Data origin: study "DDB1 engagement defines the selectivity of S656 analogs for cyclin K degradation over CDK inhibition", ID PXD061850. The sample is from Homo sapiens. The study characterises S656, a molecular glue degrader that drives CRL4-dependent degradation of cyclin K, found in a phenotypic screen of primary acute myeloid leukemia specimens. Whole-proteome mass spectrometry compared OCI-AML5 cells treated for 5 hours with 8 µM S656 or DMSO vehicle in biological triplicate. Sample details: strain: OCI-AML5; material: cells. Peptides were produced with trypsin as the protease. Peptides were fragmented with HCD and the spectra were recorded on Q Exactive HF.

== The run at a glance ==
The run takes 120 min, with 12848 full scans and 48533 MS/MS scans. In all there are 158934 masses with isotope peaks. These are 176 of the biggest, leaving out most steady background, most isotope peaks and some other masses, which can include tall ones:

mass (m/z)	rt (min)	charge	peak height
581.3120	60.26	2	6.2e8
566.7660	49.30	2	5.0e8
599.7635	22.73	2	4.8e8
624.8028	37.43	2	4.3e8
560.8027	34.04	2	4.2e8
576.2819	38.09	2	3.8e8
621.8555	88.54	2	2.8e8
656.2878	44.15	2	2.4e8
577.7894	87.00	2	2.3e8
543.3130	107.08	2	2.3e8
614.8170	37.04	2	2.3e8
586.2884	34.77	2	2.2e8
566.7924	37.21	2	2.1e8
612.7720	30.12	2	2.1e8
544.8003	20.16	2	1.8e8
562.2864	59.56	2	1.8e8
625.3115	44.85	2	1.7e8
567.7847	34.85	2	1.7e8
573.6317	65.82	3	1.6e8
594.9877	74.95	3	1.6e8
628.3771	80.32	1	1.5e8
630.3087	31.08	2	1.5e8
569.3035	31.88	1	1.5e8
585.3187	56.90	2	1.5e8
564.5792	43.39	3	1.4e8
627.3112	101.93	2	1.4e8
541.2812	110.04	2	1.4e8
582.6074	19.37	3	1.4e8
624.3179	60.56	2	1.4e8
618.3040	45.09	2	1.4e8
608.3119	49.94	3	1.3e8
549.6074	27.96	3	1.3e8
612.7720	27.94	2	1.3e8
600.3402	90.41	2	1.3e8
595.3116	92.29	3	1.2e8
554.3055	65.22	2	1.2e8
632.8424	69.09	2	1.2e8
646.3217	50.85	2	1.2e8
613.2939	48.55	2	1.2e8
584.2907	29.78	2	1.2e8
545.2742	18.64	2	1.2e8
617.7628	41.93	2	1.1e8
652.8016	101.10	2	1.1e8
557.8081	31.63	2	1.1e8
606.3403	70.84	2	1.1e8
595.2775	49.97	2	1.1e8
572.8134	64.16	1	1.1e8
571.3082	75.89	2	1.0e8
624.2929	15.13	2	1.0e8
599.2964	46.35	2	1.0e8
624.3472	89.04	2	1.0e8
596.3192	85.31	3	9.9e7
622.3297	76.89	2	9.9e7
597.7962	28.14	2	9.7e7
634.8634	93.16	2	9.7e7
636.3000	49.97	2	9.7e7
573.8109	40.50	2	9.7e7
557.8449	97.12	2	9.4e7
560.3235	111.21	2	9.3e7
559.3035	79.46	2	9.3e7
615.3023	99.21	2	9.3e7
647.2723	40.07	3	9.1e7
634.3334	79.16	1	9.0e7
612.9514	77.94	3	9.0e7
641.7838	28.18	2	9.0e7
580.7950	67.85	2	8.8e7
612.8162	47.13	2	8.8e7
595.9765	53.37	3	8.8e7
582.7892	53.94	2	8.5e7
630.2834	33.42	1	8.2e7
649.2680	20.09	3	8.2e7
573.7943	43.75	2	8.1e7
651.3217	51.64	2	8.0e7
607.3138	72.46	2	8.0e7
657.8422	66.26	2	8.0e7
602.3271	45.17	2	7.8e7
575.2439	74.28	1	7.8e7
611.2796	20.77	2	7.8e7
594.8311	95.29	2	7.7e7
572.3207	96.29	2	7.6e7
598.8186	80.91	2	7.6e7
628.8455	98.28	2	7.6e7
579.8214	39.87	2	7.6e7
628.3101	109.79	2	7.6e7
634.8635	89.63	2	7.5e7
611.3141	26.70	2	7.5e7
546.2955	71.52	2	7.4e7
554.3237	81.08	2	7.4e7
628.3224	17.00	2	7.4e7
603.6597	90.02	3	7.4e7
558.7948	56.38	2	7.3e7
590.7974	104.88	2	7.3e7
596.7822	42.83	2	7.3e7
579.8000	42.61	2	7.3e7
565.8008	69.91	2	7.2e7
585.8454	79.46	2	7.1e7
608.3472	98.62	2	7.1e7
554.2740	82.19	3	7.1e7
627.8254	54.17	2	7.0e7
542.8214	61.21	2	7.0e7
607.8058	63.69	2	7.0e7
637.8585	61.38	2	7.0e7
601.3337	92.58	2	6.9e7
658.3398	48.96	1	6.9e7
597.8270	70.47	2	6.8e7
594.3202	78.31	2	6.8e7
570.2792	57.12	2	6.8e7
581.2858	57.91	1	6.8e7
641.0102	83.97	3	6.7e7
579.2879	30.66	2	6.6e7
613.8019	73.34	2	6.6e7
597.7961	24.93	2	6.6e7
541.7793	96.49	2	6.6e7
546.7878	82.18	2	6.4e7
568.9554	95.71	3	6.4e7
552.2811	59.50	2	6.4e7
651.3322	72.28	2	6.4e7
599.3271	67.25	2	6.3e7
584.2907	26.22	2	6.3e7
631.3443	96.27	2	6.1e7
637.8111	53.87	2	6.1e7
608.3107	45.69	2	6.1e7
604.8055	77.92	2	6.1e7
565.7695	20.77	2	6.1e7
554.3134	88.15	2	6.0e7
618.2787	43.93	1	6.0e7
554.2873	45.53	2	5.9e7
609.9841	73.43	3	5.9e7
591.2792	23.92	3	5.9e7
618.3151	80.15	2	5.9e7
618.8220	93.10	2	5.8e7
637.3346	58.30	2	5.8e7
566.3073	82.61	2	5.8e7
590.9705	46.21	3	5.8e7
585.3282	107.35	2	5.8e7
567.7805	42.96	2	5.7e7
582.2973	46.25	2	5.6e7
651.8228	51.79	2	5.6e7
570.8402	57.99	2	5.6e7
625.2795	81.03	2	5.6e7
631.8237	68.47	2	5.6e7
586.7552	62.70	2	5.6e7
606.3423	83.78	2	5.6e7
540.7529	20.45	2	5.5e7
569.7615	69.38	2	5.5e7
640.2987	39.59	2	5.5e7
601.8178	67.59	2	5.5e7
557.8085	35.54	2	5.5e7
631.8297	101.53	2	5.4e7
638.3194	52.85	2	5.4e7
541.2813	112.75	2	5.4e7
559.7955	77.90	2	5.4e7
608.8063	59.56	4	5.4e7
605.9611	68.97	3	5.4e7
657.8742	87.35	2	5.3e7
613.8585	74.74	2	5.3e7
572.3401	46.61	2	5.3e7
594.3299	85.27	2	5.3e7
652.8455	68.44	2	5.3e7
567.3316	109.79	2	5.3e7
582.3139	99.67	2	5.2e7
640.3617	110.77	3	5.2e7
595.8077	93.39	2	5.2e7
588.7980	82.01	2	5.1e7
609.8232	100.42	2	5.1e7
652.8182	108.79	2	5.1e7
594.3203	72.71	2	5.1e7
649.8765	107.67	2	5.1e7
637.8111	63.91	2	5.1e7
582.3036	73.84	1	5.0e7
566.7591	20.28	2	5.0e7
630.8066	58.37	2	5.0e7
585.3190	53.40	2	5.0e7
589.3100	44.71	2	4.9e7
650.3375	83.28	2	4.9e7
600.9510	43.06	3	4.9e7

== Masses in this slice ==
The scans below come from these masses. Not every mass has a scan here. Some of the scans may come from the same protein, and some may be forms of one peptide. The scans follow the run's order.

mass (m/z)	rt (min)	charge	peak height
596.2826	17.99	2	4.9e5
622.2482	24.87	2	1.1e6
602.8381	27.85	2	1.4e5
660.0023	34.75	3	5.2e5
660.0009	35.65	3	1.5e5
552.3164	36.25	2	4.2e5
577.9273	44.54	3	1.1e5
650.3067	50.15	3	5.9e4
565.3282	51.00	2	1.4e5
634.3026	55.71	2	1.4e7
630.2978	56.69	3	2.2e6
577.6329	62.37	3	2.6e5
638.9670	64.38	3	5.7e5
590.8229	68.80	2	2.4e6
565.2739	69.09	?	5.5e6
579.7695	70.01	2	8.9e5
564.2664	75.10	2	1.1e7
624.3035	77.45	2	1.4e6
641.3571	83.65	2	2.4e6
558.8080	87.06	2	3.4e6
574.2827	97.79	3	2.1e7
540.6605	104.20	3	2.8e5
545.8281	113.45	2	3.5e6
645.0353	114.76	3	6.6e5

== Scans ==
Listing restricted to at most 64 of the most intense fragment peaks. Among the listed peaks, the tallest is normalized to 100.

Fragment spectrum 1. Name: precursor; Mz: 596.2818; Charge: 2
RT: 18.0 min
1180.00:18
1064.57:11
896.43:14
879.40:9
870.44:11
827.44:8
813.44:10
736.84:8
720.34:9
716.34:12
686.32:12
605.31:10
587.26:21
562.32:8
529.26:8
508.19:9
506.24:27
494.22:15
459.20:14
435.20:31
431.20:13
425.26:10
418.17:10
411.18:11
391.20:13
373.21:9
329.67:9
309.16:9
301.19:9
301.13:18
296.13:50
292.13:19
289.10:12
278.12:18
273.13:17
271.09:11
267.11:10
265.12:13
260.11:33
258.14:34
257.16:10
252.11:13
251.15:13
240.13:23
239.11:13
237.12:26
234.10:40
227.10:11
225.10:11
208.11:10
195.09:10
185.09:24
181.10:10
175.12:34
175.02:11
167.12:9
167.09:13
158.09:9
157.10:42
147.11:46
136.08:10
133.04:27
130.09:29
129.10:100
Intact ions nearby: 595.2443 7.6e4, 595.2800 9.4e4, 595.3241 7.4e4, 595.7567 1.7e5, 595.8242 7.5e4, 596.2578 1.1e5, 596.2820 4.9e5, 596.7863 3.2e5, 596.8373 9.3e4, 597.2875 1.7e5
Fragment assignments: 129.10 y1-H2O; 296.13 b3; 147.11 y1; 258.14 y2-NH3; 435.20 y3; 130.09 y1-NH3; 133.04 C(cam) immonium; 506.24 y4; 587.26 b5; 278.12 b3-H2O; 459.20 b4; 896.43 y7; 391.20 YQV internal; 431.20 a4; 686.32 b6; 716.34 y6-NH3; 605.31 y5; 257.16 y2-H2O; 418.17 y3-NH3; 136.08 Y immonium; 879.40 y7-NH3
Top hit: GTHYQVAC(cam)QK
Reliability: 99%
Other contenders: none found
From: DNA primase large subunit (PRIM2, P49643)

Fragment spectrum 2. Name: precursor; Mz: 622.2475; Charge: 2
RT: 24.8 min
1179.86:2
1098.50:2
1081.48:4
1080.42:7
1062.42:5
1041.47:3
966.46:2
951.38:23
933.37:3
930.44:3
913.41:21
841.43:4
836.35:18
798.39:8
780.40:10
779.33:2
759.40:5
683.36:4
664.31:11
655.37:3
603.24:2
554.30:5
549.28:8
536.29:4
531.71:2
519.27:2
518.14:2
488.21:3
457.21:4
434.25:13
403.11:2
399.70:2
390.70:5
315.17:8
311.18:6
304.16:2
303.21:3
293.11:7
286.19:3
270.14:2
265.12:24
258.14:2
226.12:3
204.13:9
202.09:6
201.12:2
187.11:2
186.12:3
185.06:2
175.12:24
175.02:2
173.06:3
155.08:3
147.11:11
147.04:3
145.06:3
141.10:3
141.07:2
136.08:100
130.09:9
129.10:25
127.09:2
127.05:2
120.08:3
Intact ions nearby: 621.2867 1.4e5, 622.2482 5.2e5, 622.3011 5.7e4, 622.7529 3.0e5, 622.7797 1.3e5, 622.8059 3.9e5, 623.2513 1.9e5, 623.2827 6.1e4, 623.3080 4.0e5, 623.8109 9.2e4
Fragment assignments: 136.08 Y immonium; 265.12 a2; 175.12 y1; 951.38 y8; 836.35 y7; 434.25 y3; 664.31 y5; 549.28 y4; 1080.42 y9; 293.11 b2; 1062.42 y9-H2O; 933.37 y8-H2O; 303.21 y2; 145.06 DG-CO internal; 173.06 DG internal; 286.19 y2-NH3; 531.71 y9-H2O(2+); 779.33 y6; 403.11 DGDD internal
Top hit: YEDGDDDMKR
Reliability: 99%
Other contenders: none found
From: Calcyclin-binding protein (CACYBP, Q9HB71)

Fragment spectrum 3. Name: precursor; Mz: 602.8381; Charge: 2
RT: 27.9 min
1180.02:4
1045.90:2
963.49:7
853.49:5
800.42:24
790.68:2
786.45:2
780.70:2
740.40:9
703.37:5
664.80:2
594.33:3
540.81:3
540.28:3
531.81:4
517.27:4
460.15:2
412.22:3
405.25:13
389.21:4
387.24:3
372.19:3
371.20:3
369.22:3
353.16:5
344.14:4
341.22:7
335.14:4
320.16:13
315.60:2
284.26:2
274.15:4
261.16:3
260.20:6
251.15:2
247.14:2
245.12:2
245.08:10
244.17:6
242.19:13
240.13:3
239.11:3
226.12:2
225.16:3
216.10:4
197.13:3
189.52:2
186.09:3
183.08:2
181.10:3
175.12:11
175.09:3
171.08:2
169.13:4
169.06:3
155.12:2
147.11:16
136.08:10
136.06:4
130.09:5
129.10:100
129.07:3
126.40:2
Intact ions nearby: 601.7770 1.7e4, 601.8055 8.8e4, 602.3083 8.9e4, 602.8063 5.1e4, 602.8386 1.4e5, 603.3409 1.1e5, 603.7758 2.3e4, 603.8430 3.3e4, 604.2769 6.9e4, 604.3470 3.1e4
Fragment assignments: 129.10 y1-H2O; 800.42 y7; 147.11 y1; 242.19 b2; 405.25 b3; 136.08 Y immonium; 963.49 y8; 703.37 y6; 130.09 y1-NH3; 389.21 y3; 517.27 y4; 540.28 PVSQQ internal; 372.19 y3-NH3; 412.22 PVSQ internal; 225.16 b2-NH3; 261.16 y2; 371.20 y3-H2O; 387.24 b3-H2O
Top hit: LKYPVSQQNK
Reliability: 99%
Other contenders: none found
From: Tyrosine-protein kinase BTK (BTK, Q06187)

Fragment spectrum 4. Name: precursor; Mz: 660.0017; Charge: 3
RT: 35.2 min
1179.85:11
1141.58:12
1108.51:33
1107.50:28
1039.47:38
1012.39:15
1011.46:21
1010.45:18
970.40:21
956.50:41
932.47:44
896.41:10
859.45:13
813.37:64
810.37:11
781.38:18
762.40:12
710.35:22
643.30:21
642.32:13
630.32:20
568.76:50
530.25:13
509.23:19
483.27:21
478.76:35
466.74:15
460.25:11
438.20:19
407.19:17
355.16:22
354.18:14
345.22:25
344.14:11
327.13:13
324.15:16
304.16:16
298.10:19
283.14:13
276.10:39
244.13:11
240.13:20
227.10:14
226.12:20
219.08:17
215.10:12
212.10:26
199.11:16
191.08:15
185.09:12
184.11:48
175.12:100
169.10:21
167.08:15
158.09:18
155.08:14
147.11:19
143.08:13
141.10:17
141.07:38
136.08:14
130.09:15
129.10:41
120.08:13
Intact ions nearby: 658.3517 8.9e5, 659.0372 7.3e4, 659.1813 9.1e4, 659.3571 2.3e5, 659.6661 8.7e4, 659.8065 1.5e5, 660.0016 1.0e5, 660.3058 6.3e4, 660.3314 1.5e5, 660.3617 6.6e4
Fragment assignments: 175.12 y1; 956.50 y10; 141.07 b2; 478.76 y10(2+); 212.10 GPG internal; 355.16 b4; 483.27 y5; 226.12 PAG internal; 240.13 b3; 509.23 b6-H2O; 438.20 b5-H2O; 158.09 y1-NH3; 354.18 PAGGA internal; 283.14 PAGG internal; 859.45 y9; 1141.58 y13; 762.40 y8; 244.13 TAA internal
Top hit: (+26)-GGVDTAAAPAGGAPPAHAPGPGR
Reliability: 40%
Other contenders: none found
From: EKC/KEOPS complex subunit LAGE3 (LAGE3, Q14657), if the peptide is right

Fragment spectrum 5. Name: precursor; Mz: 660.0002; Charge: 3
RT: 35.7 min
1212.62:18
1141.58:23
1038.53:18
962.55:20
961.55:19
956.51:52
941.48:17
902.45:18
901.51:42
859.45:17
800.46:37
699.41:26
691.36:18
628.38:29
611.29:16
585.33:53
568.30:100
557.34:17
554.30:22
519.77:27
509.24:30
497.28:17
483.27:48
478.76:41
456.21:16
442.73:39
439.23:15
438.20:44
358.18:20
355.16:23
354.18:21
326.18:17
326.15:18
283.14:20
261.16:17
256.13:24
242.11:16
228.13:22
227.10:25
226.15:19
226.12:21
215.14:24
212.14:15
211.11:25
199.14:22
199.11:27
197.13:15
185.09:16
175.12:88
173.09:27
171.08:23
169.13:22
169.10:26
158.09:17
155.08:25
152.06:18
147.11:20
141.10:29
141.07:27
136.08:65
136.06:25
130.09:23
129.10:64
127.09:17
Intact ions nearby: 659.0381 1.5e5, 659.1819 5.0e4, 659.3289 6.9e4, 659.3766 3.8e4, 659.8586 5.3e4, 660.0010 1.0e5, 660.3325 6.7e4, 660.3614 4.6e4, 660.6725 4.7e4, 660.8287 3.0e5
Fragment assignments: 175.12 y1; 956.51 y10; 483.27 y5; 438.20 b5-H2O; 478.76 y10(2+); 509.24 b6-H2O; 141.07 b2; 1141.58 y13; 355.16 b4; 554.30 y6; 226.12 PAG internal; 354.18 PAGGA internal; 283.14 PAGG internal; 691.36 y7; 1212.62 y14; 158.09 y1-NH3; 859.45 y9; 456.21 b5; 212.14 a3
Top hit: (+26)-GGVDTAAAPAGGAPPAHAPGPGR
Reliability: 90%
Other contenders: none found
From: EKC/KEOPS complex subunit LAGE3 (LAGE3, Q14657)

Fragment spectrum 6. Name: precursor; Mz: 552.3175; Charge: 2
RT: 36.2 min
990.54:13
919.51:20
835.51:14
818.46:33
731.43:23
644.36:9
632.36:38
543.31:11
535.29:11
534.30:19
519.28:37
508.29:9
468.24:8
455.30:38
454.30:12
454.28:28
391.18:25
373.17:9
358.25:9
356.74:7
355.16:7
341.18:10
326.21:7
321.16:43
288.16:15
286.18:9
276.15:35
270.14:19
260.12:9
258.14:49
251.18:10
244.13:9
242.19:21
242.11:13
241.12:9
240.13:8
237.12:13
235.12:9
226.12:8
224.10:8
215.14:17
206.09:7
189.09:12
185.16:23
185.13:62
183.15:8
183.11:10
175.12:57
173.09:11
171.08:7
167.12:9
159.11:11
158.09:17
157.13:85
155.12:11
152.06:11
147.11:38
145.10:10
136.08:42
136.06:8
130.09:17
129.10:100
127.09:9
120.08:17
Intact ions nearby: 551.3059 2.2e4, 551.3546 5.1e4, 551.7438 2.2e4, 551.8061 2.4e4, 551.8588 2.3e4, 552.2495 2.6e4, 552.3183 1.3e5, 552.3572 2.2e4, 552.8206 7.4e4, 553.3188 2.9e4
Fragment assignments: 129.10 y1-H2O; 157.13 a2; 185.13 b2; 258.14 y2-H2O; 147.11 y1; 632.36 y5; 519.28 y4; 276.15 y2; 818.46 y7; 391.18 y3; 731.43 y6; 919.51 y8; 270.14 TSV-H2O internal; 130.09 y1-NH3; 288.16 TSV internal; 990.54 y9; 242.11 ATS-H2O internal; 543.31 precursor-H2O(2+); 260.12 ATS internal; 373.17 y3-H2O; 286.18 b3; 167.12 b2-H2O
Top hit: LATSVLKDEK
Reliability: 99%
Other contenders: none found
From: RNA polymerase-associated protein CTR9 homolog (CTR9, Q6PD62)

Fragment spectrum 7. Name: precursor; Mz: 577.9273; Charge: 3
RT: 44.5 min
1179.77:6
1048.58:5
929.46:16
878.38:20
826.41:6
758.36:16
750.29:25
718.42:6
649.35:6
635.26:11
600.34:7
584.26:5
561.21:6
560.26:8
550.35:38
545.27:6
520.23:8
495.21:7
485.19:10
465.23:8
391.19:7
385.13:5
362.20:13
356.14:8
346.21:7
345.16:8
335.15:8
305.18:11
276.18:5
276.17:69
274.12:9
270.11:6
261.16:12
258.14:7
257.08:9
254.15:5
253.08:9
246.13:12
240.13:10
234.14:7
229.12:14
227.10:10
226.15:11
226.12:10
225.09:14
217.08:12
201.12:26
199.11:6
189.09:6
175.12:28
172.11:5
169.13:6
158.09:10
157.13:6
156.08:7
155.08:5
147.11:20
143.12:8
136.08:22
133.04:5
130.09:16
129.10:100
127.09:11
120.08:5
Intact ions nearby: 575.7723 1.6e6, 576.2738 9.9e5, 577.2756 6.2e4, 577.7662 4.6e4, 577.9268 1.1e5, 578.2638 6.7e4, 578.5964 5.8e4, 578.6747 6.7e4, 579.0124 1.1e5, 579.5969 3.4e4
Fragment assignments: 276.17 y2; 175.12 y1; 750.29 y6; 878.38 y7; 635.26 y5; 127.09 a1; 158.09 y1-NH3; 253.08 b2-NH3; 520.23 y4; 560.26 y9(2+); 495.21 y8-NH3(2+); 391.19 y3; 270.11 b2; 155.08 b1; 385.13 b3
Top hit: (+26)-QDDIDLQKDDEDTR
Reliability: 90%
Other contenders: none found
From: Telomeric repeat-binding factor 2-interacting protein 1 (TERF2IP, Q9NYB0)

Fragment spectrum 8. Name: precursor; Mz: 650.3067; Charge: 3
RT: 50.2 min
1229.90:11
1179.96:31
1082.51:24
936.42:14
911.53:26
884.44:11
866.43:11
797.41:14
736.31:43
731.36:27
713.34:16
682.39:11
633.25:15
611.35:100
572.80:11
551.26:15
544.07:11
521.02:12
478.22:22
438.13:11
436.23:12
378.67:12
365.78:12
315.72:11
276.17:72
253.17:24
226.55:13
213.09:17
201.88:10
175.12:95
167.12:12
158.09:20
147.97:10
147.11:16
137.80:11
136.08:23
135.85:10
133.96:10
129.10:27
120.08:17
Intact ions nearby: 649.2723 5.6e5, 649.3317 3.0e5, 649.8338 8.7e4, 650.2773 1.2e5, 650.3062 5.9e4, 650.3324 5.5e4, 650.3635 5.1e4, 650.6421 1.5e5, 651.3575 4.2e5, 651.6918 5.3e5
Fragment assignments: 175.12 y1; 276.17 y2; 736.31 y6; 1082.51 b10-H2O; 253.17 b2-NH3; 478.22 y4; 158.09 y1-NH3; 936.42 y8; 797.41 b7; 682.39 b6; 866.43 b8-H2O; 884.44 b8
Top hit: LRPISDDSESIEESDTR
Reliability: 99%
Other contenders: none found
From: Centromere protein U (CENPU, Q71F23)

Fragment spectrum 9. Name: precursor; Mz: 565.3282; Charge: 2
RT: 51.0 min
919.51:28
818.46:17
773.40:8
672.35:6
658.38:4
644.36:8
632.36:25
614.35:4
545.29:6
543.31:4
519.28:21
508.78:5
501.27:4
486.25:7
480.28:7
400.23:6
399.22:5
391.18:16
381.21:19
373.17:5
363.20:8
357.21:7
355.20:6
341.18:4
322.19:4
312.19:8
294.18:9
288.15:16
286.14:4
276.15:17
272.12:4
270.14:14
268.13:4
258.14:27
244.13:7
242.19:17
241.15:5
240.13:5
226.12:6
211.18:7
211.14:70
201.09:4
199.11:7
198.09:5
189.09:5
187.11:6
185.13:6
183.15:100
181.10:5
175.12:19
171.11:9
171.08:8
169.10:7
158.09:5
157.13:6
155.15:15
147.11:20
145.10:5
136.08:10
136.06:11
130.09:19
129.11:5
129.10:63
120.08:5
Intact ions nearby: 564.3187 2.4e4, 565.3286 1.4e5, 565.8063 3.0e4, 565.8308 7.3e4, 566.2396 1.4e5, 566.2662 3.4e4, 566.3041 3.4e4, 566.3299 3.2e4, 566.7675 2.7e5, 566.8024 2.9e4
Against scan 6, the neutral mass is about 26.02 Da heavier. Recurring here: scan 6's y1, y2, y3, y4, y5, y7 and y8. Shifted by that mass: scan 6's b2 to 211.14, b3 to 312.19.
Fragment assignments: 183.15 a2; 211.14 b2; 129.10 y1-H2O; 919.51 y8; 258.14 y2-H2O; 632.36 y5; 519.28 y4; 147.11 y1; 381.21 b4-H2O; 130.09 y1-NH3; 276.15 y2; 818.46 y7; 242.19 LK internal; 391.18 y3; 288.15 TSV internal; 270.14 TSV-H2O internal; 294.18 b3-H2O; 312.19 b3; 171.08 TS-H2O internal; 357.21 y6-H2O(2+); 244.13 KD internal; 486.25 LKDE internal; 169.10 SV-H2O internal; 480.28 b5-H2O; 187.11 SV internal; 189.09 TS internal; 399.22 b4; 373.17 y3-H2O; 614.35 y5-H2O; 501.27 y4-H2O
Top hit: (+26)-LATSVLKDEK
Reliability: 85%
Other contenders: none found
From: RNA polymerase-associated protein CTR9 homolog (CTR9, Q6PD62)

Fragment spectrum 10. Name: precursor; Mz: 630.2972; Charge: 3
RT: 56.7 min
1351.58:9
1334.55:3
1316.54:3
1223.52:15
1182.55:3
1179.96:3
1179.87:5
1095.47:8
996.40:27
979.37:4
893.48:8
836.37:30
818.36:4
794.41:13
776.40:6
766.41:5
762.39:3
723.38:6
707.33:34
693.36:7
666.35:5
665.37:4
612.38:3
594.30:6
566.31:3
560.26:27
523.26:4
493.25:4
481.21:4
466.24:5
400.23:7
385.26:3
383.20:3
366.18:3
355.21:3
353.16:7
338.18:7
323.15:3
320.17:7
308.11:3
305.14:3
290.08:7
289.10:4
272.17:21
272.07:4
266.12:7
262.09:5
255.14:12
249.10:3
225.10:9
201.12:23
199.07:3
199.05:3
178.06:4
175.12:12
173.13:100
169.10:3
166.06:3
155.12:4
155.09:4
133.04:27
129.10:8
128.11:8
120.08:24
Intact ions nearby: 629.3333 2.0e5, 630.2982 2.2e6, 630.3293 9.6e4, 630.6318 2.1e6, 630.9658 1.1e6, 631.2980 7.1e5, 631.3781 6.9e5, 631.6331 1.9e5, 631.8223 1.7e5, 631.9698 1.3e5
Fragment assignments: 173.13 a2; 707.33 y5; 836.37 y6; 996.40 y7; 560.26 y4; 133.04 C(cam) immonium; 120.08 F immonium; 201.12 b2; 272.17 y2; 1223.52 y10; 794.41 b8; 175.12 y1; 255.14 y2-NH3; 1351.58 y11; 225.10 SH internal; 1095.47 y8; 893.48 b9; 338.18 LSH internal; 400.23 y3; 266.12 HQ internal; 353.16 SHQ internal; 290.08 C(cam)E internal; 320.17 LSH-H2O internal; 723.38 b7; 776.40 b8-H2O; 666.35 b6; 766.41 a8; 262.09 C(cam)E-CO internal; 466.24 LSHQ internal; 818.36 y6-H2O; 979.37 y7-NH3; 289.10 C(cam)Q internal; 272.07 C(cam)E-H2O internal; 1182.55 b11; 383.20 y3-NH3; 308.11 FC(cam) internal; 1334.55 y11-NH3; 323.15 HQG internal
Top hit: TVLSHQGAVC(cam)EFC(cam)QPR
Reliability: 99%
Other contenders: none found
From: DNA polymerase delta catalytic subunit (POLD1, P28340)

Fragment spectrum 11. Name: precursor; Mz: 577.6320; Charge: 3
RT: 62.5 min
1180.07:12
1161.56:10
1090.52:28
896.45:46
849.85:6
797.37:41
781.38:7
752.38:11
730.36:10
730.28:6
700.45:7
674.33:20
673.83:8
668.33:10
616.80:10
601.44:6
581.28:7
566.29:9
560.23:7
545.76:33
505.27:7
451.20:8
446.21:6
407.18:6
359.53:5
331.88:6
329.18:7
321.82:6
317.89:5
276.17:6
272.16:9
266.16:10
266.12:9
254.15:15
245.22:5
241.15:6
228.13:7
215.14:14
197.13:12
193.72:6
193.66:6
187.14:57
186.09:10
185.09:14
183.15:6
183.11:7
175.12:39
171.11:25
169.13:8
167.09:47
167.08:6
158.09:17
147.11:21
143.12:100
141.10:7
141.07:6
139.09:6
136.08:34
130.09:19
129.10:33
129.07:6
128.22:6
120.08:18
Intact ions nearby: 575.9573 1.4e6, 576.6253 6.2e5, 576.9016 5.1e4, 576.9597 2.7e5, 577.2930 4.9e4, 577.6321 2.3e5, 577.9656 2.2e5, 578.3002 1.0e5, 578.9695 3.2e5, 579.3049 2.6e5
Fragment assignments: nothing assigned
Top hit: no confident match

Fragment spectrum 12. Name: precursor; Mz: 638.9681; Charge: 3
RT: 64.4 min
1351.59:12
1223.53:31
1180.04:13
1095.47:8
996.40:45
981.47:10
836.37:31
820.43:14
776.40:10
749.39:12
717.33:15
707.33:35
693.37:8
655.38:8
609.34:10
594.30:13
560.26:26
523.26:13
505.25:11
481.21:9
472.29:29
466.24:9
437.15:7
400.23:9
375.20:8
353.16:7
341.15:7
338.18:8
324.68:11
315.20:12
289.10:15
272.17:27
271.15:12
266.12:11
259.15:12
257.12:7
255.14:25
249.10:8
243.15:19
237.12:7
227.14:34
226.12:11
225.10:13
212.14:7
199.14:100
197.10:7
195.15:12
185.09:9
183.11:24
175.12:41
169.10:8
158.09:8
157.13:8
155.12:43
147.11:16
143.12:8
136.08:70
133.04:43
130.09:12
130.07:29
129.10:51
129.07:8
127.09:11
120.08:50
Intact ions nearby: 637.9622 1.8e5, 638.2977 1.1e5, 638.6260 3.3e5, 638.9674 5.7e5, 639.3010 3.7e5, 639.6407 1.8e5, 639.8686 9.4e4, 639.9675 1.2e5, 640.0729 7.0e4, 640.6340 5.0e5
Against scan 10, this peptide measures about 26.01 Da heavier. The peaks in common include scan 10's y3, y4, y5, y6, y7, y8, y10 and y11. Moved by the same mass: that scan's b2 to 227.14, b7 to 749.39, b8 to 820.43.
Fragment assignments: 199.14 a2; 120.08 F immonium; 996.40 y7; 133.04 C(cam) immonium; 175.12 y1; 707.33 y5; 227.14 b2; 836.37 y6; 1223.53 y10; 272.17 y2; 560.26 y4; 255.14 y2-NH3; 289.10 C(cam)Q internal; 820.43 b8; 225.10 SH internal; 749.39 b7; 1351.59 y11; 266.12 HQ internal; 226.12 QP internal; 400.23 y3; 466.24 LSHQ internal; 338.18 LSH internal; 375.20 b7(2+); 1095.47 y8; 158.09 y1-NH3; 129.07 GA internal; 353.16 SHQ internal; 437.15 C(cam)EF internal; 257.12 QGA internal; 197.10 SH-CO internal
Top hit: (+26)-TVLSHQGAVC(cam)EFC(cam)QPR
Reliability: 85%
Other contenders: none found
From: DNA polymerase delta catalytic subunit (POLD1, P28340)

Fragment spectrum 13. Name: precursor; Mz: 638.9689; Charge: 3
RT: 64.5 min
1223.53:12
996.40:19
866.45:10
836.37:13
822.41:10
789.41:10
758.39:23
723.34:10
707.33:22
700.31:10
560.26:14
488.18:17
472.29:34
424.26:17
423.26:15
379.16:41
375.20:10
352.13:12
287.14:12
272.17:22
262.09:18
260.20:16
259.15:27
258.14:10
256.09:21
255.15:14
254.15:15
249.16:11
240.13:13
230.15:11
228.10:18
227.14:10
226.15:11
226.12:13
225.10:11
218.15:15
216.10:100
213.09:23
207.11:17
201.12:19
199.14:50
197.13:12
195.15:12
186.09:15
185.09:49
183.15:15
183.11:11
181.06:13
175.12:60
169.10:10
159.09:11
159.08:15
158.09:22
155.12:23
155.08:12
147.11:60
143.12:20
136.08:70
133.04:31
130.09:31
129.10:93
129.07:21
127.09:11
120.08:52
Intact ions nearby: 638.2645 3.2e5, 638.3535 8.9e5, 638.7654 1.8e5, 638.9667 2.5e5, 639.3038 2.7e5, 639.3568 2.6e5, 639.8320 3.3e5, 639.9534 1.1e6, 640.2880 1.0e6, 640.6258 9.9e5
Same precursor as scan 12 and at about the same time. Recurring here: scan 12's b7(2+), y1, y2, y4, y5, y6, y7 and y10.
Fragment assignments: 175.12 y1; 120.08 F immonium; 199.14 a2; 133.04 C(cam) immonium; 158.09 y1-NH3; 707.33 y5; 272.17 y2; 996.40 y7; 560.26 y4; 255.15 y2-NH3; 836.37 y6; 1223.53 y10; 227.14 b2; 375.20 b7(2+)
Top hit: (+26)-TVLSHQGAVC(cam)EFC(cam)QPR
Reliability: 65%
Other contenders: none found
From: DNA polymerase delta catalytic subunit (POLD1, P28340), if the peptide is right

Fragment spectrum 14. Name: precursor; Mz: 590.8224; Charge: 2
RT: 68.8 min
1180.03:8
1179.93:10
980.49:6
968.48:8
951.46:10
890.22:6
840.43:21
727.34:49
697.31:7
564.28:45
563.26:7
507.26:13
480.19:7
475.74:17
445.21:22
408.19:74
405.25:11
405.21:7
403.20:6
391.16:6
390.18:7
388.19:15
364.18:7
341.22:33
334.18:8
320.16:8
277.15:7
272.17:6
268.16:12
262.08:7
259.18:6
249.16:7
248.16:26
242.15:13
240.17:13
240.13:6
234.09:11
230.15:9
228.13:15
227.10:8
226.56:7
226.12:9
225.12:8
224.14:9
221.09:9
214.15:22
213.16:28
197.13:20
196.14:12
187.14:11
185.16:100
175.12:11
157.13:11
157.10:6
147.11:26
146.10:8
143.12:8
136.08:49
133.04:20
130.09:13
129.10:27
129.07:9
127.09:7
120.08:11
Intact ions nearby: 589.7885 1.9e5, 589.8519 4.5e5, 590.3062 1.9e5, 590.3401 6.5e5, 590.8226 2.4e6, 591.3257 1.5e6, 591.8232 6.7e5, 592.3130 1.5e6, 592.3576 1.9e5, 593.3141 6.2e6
Fragment assignments: 185.16 a2; 408.19 y3; 136.08 Y immonium; 727.34 y6; 564.28 y5; 341.22 b3; 213.16 b2; 129.10 y1-H2O; 147.11 y1; 248.16 y2; 214.15 QL-CO internal; 840.43 y7; 133.04 C(cam) immonium; 475.74 y8-H2O(2+); 228.13 VQ internal; 130.09 y1-NH3; 507.26 y4; 242.15 QL internal; 234.09 C(cam)T-CO internal; 951.46 y8-NH3; 221.09 YG internal; 230.15 y2-H2O; 968.48 y8; 334.18 LYG internal; 320.16 YGV internal; 262.08 C(cam)T internal; 249.16 LY-CO internal; 480.19 YGVC(cam) internal; 390.18 y3-H2O; 364.18 y6(2+); 405.21 QLY internal; 277.15 LY internal; 157.10 GV internal; 391.16 y3-NH3
Top hit: LVQLYGVC(cam)TK
Reliability: 99%
Other contenders: none found
From: Tyrosine-protein kinase BTK (BTK, Q06187)

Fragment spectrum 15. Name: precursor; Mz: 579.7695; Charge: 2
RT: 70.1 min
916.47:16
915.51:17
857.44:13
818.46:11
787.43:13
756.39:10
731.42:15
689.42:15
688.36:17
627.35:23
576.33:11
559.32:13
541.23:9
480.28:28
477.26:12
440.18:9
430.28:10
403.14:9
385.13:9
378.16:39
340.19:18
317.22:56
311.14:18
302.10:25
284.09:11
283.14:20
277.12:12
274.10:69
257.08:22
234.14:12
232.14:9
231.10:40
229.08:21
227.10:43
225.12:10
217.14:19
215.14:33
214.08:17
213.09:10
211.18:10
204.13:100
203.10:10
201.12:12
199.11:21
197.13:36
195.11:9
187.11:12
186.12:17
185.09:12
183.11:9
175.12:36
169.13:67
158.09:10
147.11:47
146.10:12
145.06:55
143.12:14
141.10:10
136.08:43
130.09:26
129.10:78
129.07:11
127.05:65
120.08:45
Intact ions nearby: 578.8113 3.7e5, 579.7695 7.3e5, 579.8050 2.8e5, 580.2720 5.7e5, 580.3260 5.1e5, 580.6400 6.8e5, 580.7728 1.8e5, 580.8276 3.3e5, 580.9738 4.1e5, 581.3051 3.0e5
Fragment assignments: 204.13 y2; 129.10 y1-H2O; 274.10 a2; 317.22 y3; 145.06 a1; 147.11 y1; 120.08 F immonium; 136.08 Y immonium; 378.16 TEF internal; 480.28 y4; 130.09 y1-NH3; 302.10 b2; 627.35 y5; 186.12 y2-H2O; 857.44 y7; 187.11 y2-NH3; 284.09 b2-H2O; 756.39 y6; 541.23 TEFY internal; 385.13 b3-H2O; 440.18 EFY internal; 403.14 b3
Top hit: (cam)-DETEFYLGK
Reliability: 60%
Other contenders: D(cam)ETEFYLGK 5%; DE(cam)TEFYLGK 5%
The doubt is over which residue is modified.
From: Large ribosomal subunit protein eL33 (RPL35A, P18077), if the peptide is right

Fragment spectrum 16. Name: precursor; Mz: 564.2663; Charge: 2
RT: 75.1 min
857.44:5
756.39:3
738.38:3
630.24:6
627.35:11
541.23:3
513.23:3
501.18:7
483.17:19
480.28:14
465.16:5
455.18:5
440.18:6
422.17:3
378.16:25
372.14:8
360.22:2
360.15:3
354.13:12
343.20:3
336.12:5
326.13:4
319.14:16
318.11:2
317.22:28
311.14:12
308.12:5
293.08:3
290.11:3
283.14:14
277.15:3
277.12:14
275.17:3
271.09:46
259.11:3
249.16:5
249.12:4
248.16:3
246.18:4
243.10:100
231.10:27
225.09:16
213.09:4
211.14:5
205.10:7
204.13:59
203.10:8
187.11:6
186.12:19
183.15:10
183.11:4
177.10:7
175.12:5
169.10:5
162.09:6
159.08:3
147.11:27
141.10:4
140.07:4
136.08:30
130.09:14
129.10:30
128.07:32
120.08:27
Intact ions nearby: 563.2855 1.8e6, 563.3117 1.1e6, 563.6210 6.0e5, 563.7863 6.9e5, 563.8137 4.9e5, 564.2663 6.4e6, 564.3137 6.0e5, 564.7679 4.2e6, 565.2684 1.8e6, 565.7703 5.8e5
Fragment assignments: 243.10 a2; 204.13 y2; 271.09 b2; 136.08 Y immonium; 129.10 y1-H2O; 317.22 y3; 231.10 ET internal; 147.11 y1; 120.08 F immonium; 378.16 TEF internal; 186.12 y2-H2O; 483.17 b4-H2O; 283.14 FY-CO internal; 130.09 y1-NH3; 480.28 y4; 277.12 EF internal; 354.13 b3-H2O; 311.14 FY internal; 627.35 y5; 203.10 ET-CO internal; 372.14 b3; 501.18 b4; 630.24 b5-H2O; 187.11 y2-NH3; 440.18 EFY internal; 249.16 YL-CO internal; 857.44 y7; 249.12 EF-CO internal; 213.09 ET-H2O internal; 541.23 TEFY internal; 277.15 YL internal; 422.17 EFY-H2O internal; 756.39 y6; 738.38 y6-H2O; 360.15 TEF-H2O internal; 259.11 EF-H2O internal
Top hit: (+26)-DETEFYLGK
Reliability: 90%
Other contenders: none found
From: Large ribosomal subunit protein eL33 (RPL35A, P18077)

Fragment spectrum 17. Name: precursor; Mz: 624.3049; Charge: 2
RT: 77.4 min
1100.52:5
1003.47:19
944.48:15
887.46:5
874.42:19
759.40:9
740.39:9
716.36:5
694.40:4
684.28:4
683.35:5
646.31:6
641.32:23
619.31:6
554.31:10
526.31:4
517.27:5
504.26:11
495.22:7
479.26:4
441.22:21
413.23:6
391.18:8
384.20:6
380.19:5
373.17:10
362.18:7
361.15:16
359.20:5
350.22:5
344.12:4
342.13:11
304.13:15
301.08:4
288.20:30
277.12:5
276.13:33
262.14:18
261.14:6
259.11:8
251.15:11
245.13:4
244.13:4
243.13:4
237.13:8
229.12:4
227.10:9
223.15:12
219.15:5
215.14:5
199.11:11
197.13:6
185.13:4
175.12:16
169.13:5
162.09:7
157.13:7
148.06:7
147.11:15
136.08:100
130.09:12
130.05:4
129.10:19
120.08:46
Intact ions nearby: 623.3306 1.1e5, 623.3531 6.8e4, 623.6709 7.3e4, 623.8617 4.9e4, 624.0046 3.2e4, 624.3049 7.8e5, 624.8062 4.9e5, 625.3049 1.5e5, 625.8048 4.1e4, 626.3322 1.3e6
Fragment assignments: 136.08 Y immonium; 120.08 F immonium; 276.13 a2; 641.32 y5; 441.22 GFVH internal; 129.10 y1-H2O; 262.14 y2; 361.15 b3; 944.48 y8; 147.11 y1; 304.13 b2; 130.09 y1-NH3; 223.15 HI-CO internal; 504.26 y4; 251.15 HI internal; 373.17 y3-H2O; 740.39 y6; 391.18 y3; 237.13 VH internal; 495.22 HIED internal; 362.18 y6-NH3(2+); 384.20 FVH internal; 887.46 y7; 215.14 IE-CO internal; 380.19 HIE internal; 350.22 VHI internal; 243.13 IE internal; 244.13 y2-H2O; 479.26 VHIE internal; 344.12 b3-NH3
Top hit: (+26)-NYGFVHIEDK
Reliability: 85%
Other contenders: none found
From: RNA-binding protein 4B (RBM4B, Q9BQ04) (or a close relative)

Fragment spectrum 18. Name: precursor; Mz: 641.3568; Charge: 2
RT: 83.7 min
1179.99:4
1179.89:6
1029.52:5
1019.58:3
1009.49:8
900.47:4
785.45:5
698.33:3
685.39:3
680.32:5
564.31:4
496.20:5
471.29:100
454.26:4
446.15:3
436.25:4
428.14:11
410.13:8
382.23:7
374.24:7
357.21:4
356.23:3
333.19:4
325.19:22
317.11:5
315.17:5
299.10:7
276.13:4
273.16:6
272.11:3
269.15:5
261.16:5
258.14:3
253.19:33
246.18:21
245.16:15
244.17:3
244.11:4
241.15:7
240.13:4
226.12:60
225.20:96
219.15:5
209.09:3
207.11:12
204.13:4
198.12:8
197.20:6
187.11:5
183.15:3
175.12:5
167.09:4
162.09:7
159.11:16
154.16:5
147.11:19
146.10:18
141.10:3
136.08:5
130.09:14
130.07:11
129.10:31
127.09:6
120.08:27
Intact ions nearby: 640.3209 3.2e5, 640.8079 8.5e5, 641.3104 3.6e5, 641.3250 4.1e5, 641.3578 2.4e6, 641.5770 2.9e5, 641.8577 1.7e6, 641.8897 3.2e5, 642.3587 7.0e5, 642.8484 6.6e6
Fragment assignments: 471.29 y4; 225.20 a2; 226.12 PQ internal; 253.19 b2; 129.10 y1-H2O; 325.19 PQV internal; 246.18 y2; 147.11 y1; 130.09 y1-NH3; 198.12 PQ-CO internal; 374.24 y3; 382.23 b3; 299.10 DNS-H2O internal; 317.11 DNS internal; 1029.52 y9; 680.32 b6-H2O; 315.17 NSI internal; 785.45 y7; 357.21 y3-NH3; 454.26 y4-NH3; 900.47 y8; 356.23 y3-H2O; 698.33 b6; 446.15 EDNS internal
Top hit: (+26)-ILEDNSIPQVK
Reliability: 90%
Other contenders: none found
From: Pyruvate dehydrogenase E1 component subunit beta, mitochondrial (PDHB, P11177)

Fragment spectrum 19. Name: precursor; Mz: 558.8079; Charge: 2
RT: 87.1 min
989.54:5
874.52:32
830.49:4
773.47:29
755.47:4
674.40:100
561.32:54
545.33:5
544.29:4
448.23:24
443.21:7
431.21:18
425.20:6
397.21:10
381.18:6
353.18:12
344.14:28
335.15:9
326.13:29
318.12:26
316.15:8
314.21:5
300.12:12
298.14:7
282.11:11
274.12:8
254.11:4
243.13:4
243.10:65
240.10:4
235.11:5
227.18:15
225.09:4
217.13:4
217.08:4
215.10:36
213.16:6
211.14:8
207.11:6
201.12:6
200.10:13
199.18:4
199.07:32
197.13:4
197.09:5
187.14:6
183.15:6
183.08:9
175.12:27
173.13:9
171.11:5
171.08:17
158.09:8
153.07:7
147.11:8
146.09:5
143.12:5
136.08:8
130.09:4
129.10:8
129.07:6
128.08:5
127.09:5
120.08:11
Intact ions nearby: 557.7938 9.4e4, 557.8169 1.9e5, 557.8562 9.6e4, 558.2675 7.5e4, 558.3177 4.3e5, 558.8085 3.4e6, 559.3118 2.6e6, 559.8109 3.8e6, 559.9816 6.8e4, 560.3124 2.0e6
Fragment assignments: 674.40 y5; 243.10 b2; 561.32 y4; 215.10 a2; 874.52 y7; 199.07 DT-H2O internal; 326.13 b3-H2O; 773.47 y6; 344.14 b3; 175.12 y1; 318.12 y2-NH3; 448.23 y3; 431.21 y3-NH3; 227.18 LI internal; 335.15 y2; 173.13 TV-CO internal; 316.15 a3; 274.12 LC(cam) internal; 158.09 y1-NH3; 443.21 b4; 201.12 TV internal; 425.20 b4-H2O; 213.16 VL internal; 989.54 y8; 314.21 TVL internal; 544.29 y4-NH3; 217.08 DT internal; 225.09 b2-H2O; 199.18 LI-CO internal
Top hit: (+26)-TDTVLILC(cam)R
Reliability: 85%
Other contenders: none found
From: Calcyclin-binding protein (CACYBP, Q9HB71)

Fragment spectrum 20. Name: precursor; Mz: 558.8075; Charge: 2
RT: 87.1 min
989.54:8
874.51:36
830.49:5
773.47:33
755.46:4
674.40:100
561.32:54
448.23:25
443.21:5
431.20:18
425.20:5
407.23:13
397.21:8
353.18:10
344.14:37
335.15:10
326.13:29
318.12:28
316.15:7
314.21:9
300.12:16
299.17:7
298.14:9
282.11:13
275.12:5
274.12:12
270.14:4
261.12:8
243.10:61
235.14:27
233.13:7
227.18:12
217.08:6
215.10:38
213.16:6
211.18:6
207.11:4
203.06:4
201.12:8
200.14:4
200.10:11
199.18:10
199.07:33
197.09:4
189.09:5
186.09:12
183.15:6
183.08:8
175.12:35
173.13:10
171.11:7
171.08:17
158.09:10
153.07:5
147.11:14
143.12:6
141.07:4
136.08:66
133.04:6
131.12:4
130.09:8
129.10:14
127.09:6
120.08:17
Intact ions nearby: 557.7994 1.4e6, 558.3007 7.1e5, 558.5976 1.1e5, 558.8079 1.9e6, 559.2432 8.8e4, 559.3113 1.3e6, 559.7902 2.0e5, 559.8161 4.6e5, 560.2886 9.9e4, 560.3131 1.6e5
Same precursor as scan 19 and at about the same time. Recurring here: scan 19's y1, y2, y3, y4, y5, y6, y7 and y8.
Fragment assignments: 674.40 y5; 243.10 b2; 561.32 y4; 215.10 a2; 344.14 b3; 874.51 y7; 175.12 y1; 199.07 DT-H2O internal; 773.47 y6; 326.13 b3-H2O; 318.12 y2-NH3; 448.23 y3; 431.20 y3-NH3; 227.18 LI internal; 274.12 LC(cam) internal; 335.15 y2; 158.09 y1-NH3; 199.18 LI-CO internal; 173.13 TV-CO internal; 314.21 TVL internal; 989.54 y8; 201.12 TV internal; 316.15 a3; 213.16 VL internal; 133.04 C(cam) immonium; 217.08 DT internal; 189.09 DT-CO internal; 425.20 b4-H2O; 443.21 b4
Top hit: (+26)-TDTVLILC(cam)R
Reliability: 85%
Other contenders: none found
From: Calcyclin-binding protein (CACYBP, Q9HB71)

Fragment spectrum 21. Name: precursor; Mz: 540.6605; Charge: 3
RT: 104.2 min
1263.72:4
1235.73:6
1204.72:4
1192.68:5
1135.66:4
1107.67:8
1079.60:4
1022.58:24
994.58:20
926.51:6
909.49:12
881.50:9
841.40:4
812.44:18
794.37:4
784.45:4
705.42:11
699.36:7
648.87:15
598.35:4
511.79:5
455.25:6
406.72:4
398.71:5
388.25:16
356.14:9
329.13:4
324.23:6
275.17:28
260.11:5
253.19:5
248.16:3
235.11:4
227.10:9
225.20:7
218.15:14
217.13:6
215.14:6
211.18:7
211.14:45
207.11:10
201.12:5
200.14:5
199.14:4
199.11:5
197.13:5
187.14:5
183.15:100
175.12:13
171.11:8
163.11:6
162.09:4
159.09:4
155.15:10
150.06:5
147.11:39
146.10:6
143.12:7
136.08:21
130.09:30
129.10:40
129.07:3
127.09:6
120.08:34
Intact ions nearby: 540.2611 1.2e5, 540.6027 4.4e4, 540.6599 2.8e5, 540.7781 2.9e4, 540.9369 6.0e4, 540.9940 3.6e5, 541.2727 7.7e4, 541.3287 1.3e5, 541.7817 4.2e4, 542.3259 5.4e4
Fragment assignments: 183.15 a2; 211.14 b2; 129.10 y1-H2O; 147.11 y1; 130.09 y1-NH3; 275.17 y3; 1022.58 b9; 994.58 a9; 388.25 y4; 648.87 y12(2+); 218.15 y2; 705.42 y13(2+); 171.11 LG internal; 143.12 LG-CO internal; 215.14 LT internal; 324.23 b3; 926.51 y9; 197.13 LT-H2O internal; 187.14 LT-CO internal; 201.12 y2-NH3; 200.14 y2-H2O; 511.79 b9(2+); 329.13 PC(cam)A internal; 598.35 y11(2+); 129.07 GA internal
Top hit: (+26)-LALTLRPC(cam)APILGAK
Reliability: 85%
Other contenders: none found
From: DNA polymerase delta catalytic subunit (POLD1, P28340)

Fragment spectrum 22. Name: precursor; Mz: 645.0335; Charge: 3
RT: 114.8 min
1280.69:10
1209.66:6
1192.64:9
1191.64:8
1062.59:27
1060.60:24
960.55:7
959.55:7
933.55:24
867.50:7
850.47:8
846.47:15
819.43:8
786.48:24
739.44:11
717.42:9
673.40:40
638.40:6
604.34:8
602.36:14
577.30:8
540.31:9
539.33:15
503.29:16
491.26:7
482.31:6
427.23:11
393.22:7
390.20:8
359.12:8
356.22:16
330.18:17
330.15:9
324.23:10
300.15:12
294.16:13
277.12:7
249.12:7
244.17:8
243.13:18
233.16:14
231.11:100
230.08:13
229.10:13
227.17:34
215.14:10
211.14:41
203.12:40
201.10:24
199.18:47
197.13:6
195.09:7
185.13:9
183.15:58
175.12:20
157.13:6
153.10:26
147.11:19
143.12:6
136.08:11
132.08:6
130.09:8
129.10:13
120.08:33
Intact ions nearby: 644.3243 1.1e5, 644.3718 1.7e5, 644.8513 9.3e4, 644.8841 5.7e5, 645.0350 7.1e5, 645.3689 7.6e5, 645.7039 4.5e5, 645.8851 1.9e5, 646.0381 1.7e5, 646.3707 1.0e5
Fragment assignments: 231.11 b2; 203.12 a2; 120.08 F immonium; 147.11 y1; 330.18 b3; 539.33 y5; 230.08 DGG internal; 129.10 y1-H2O; 294.16 VGH internal; 300.15 IAD internal; 427.23 b4; 739.44 y7; 1280.69 y13; 324.23 PII internal; 540.31 b5; 1192.64 y12-H2O isotope; 130.09 y1-NH3; 1191.64 y12-H2O; 850.47 y8-NH3; 867.50 y8; 393.22 VGHV internal; 482.31 y4; 1209.66 y12; 638.40 y6
Top hit: (+26)-FGVPIIADGGIQTVGHVVK
Reliability: 90%
Other contenders: none found
From: Inosine-5'-monophosphate dehydrogenase 1 (IMPDH1, P20839)

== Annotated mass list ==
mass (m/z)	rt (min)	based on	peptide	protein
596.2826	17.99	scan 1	GTHYQVAC(cam)QK	PRIM2
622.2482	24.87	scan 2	YEDGDDDMKR	CACYBP
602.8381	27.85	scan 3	LKYPVSQQNK	BTK
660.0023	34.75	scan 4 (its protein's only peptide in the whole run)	(+26)-GGVDTAAAPAGGAPPAHAPGPGR (only a guess)	LAGE3, if the peptide is right (rests on one peptide)
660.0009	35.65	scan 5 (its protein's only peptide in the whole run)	(+26)-GGVDTAAAPAGGAPPAHAPGPGR	LAGE3 (rests on one peptide)
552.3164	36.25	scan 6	LATSVLKDEK	CTR9
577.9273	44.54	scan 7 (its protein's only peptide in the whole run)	(+26)-QDDIDLQKDDEDTR	TERF2IP (rests on one peptide)
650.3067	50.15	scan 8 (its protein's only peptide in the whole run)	LRPISDDSESIEESDTR	CENPU (rests on one peptide)
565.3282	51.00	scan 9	(+26)-LATSVLKDEK	CTR9
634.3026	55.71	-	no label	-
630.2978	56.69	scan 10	TVLSHQGAVC(cam)EFC(cam)QPR	POLD1
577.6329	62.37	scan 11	no label	-
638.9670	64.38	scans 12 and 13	(+26)-TVLSHQGAVC(cam)EFC(cam)QPR	POLD1
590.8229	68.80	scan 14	LVQLYGVC(cam)TK	BTK
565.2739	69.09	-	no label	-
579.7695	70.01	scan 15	(cam)-DETEFYLGK (uncertain)	RPL35A, if the peptide is right
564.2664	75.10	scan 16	(+26)-DETEFYLGK	RPL35A
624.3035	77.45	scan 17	(+26)-NYGFVHIEDK	RBM4B (or a close relative)
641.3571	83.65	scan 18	(+26)-ILEDNSIPQVK	PDHB
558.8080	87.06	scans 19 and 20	(+26)-TDTVLILC(cam)R	CACYBP
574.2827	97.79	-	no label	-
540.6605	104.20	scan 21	(+26)-LALTLRPC(cam)APILGAK	POLD1
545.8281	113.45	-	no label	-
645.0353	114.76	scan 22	(+26)-FGVPIIADGGIQTVGHVVK	IMPDH1

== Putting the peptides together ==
- Scans 2, 19 and 20: 2 peptides of Calcyclin-binding protein (CACYBP, Q9HB71). These scans cover residues 147-155 and 199-208 of its 228 residues.
- Scans 3 and 14: 2 peptides of Tyrosine-protein kinase BTK (BTK, Q06187). These scans cover residues 373-382 and 457-466 of its 659 residues.
- Scans 10, 12 and 21: 2 peptides of DNA polymerase delta catalytic subunit (POLD1, P28340). These scans cover residues 353-367 and 1017-1032 of its 1107 residues. Scan 13 may belong here too.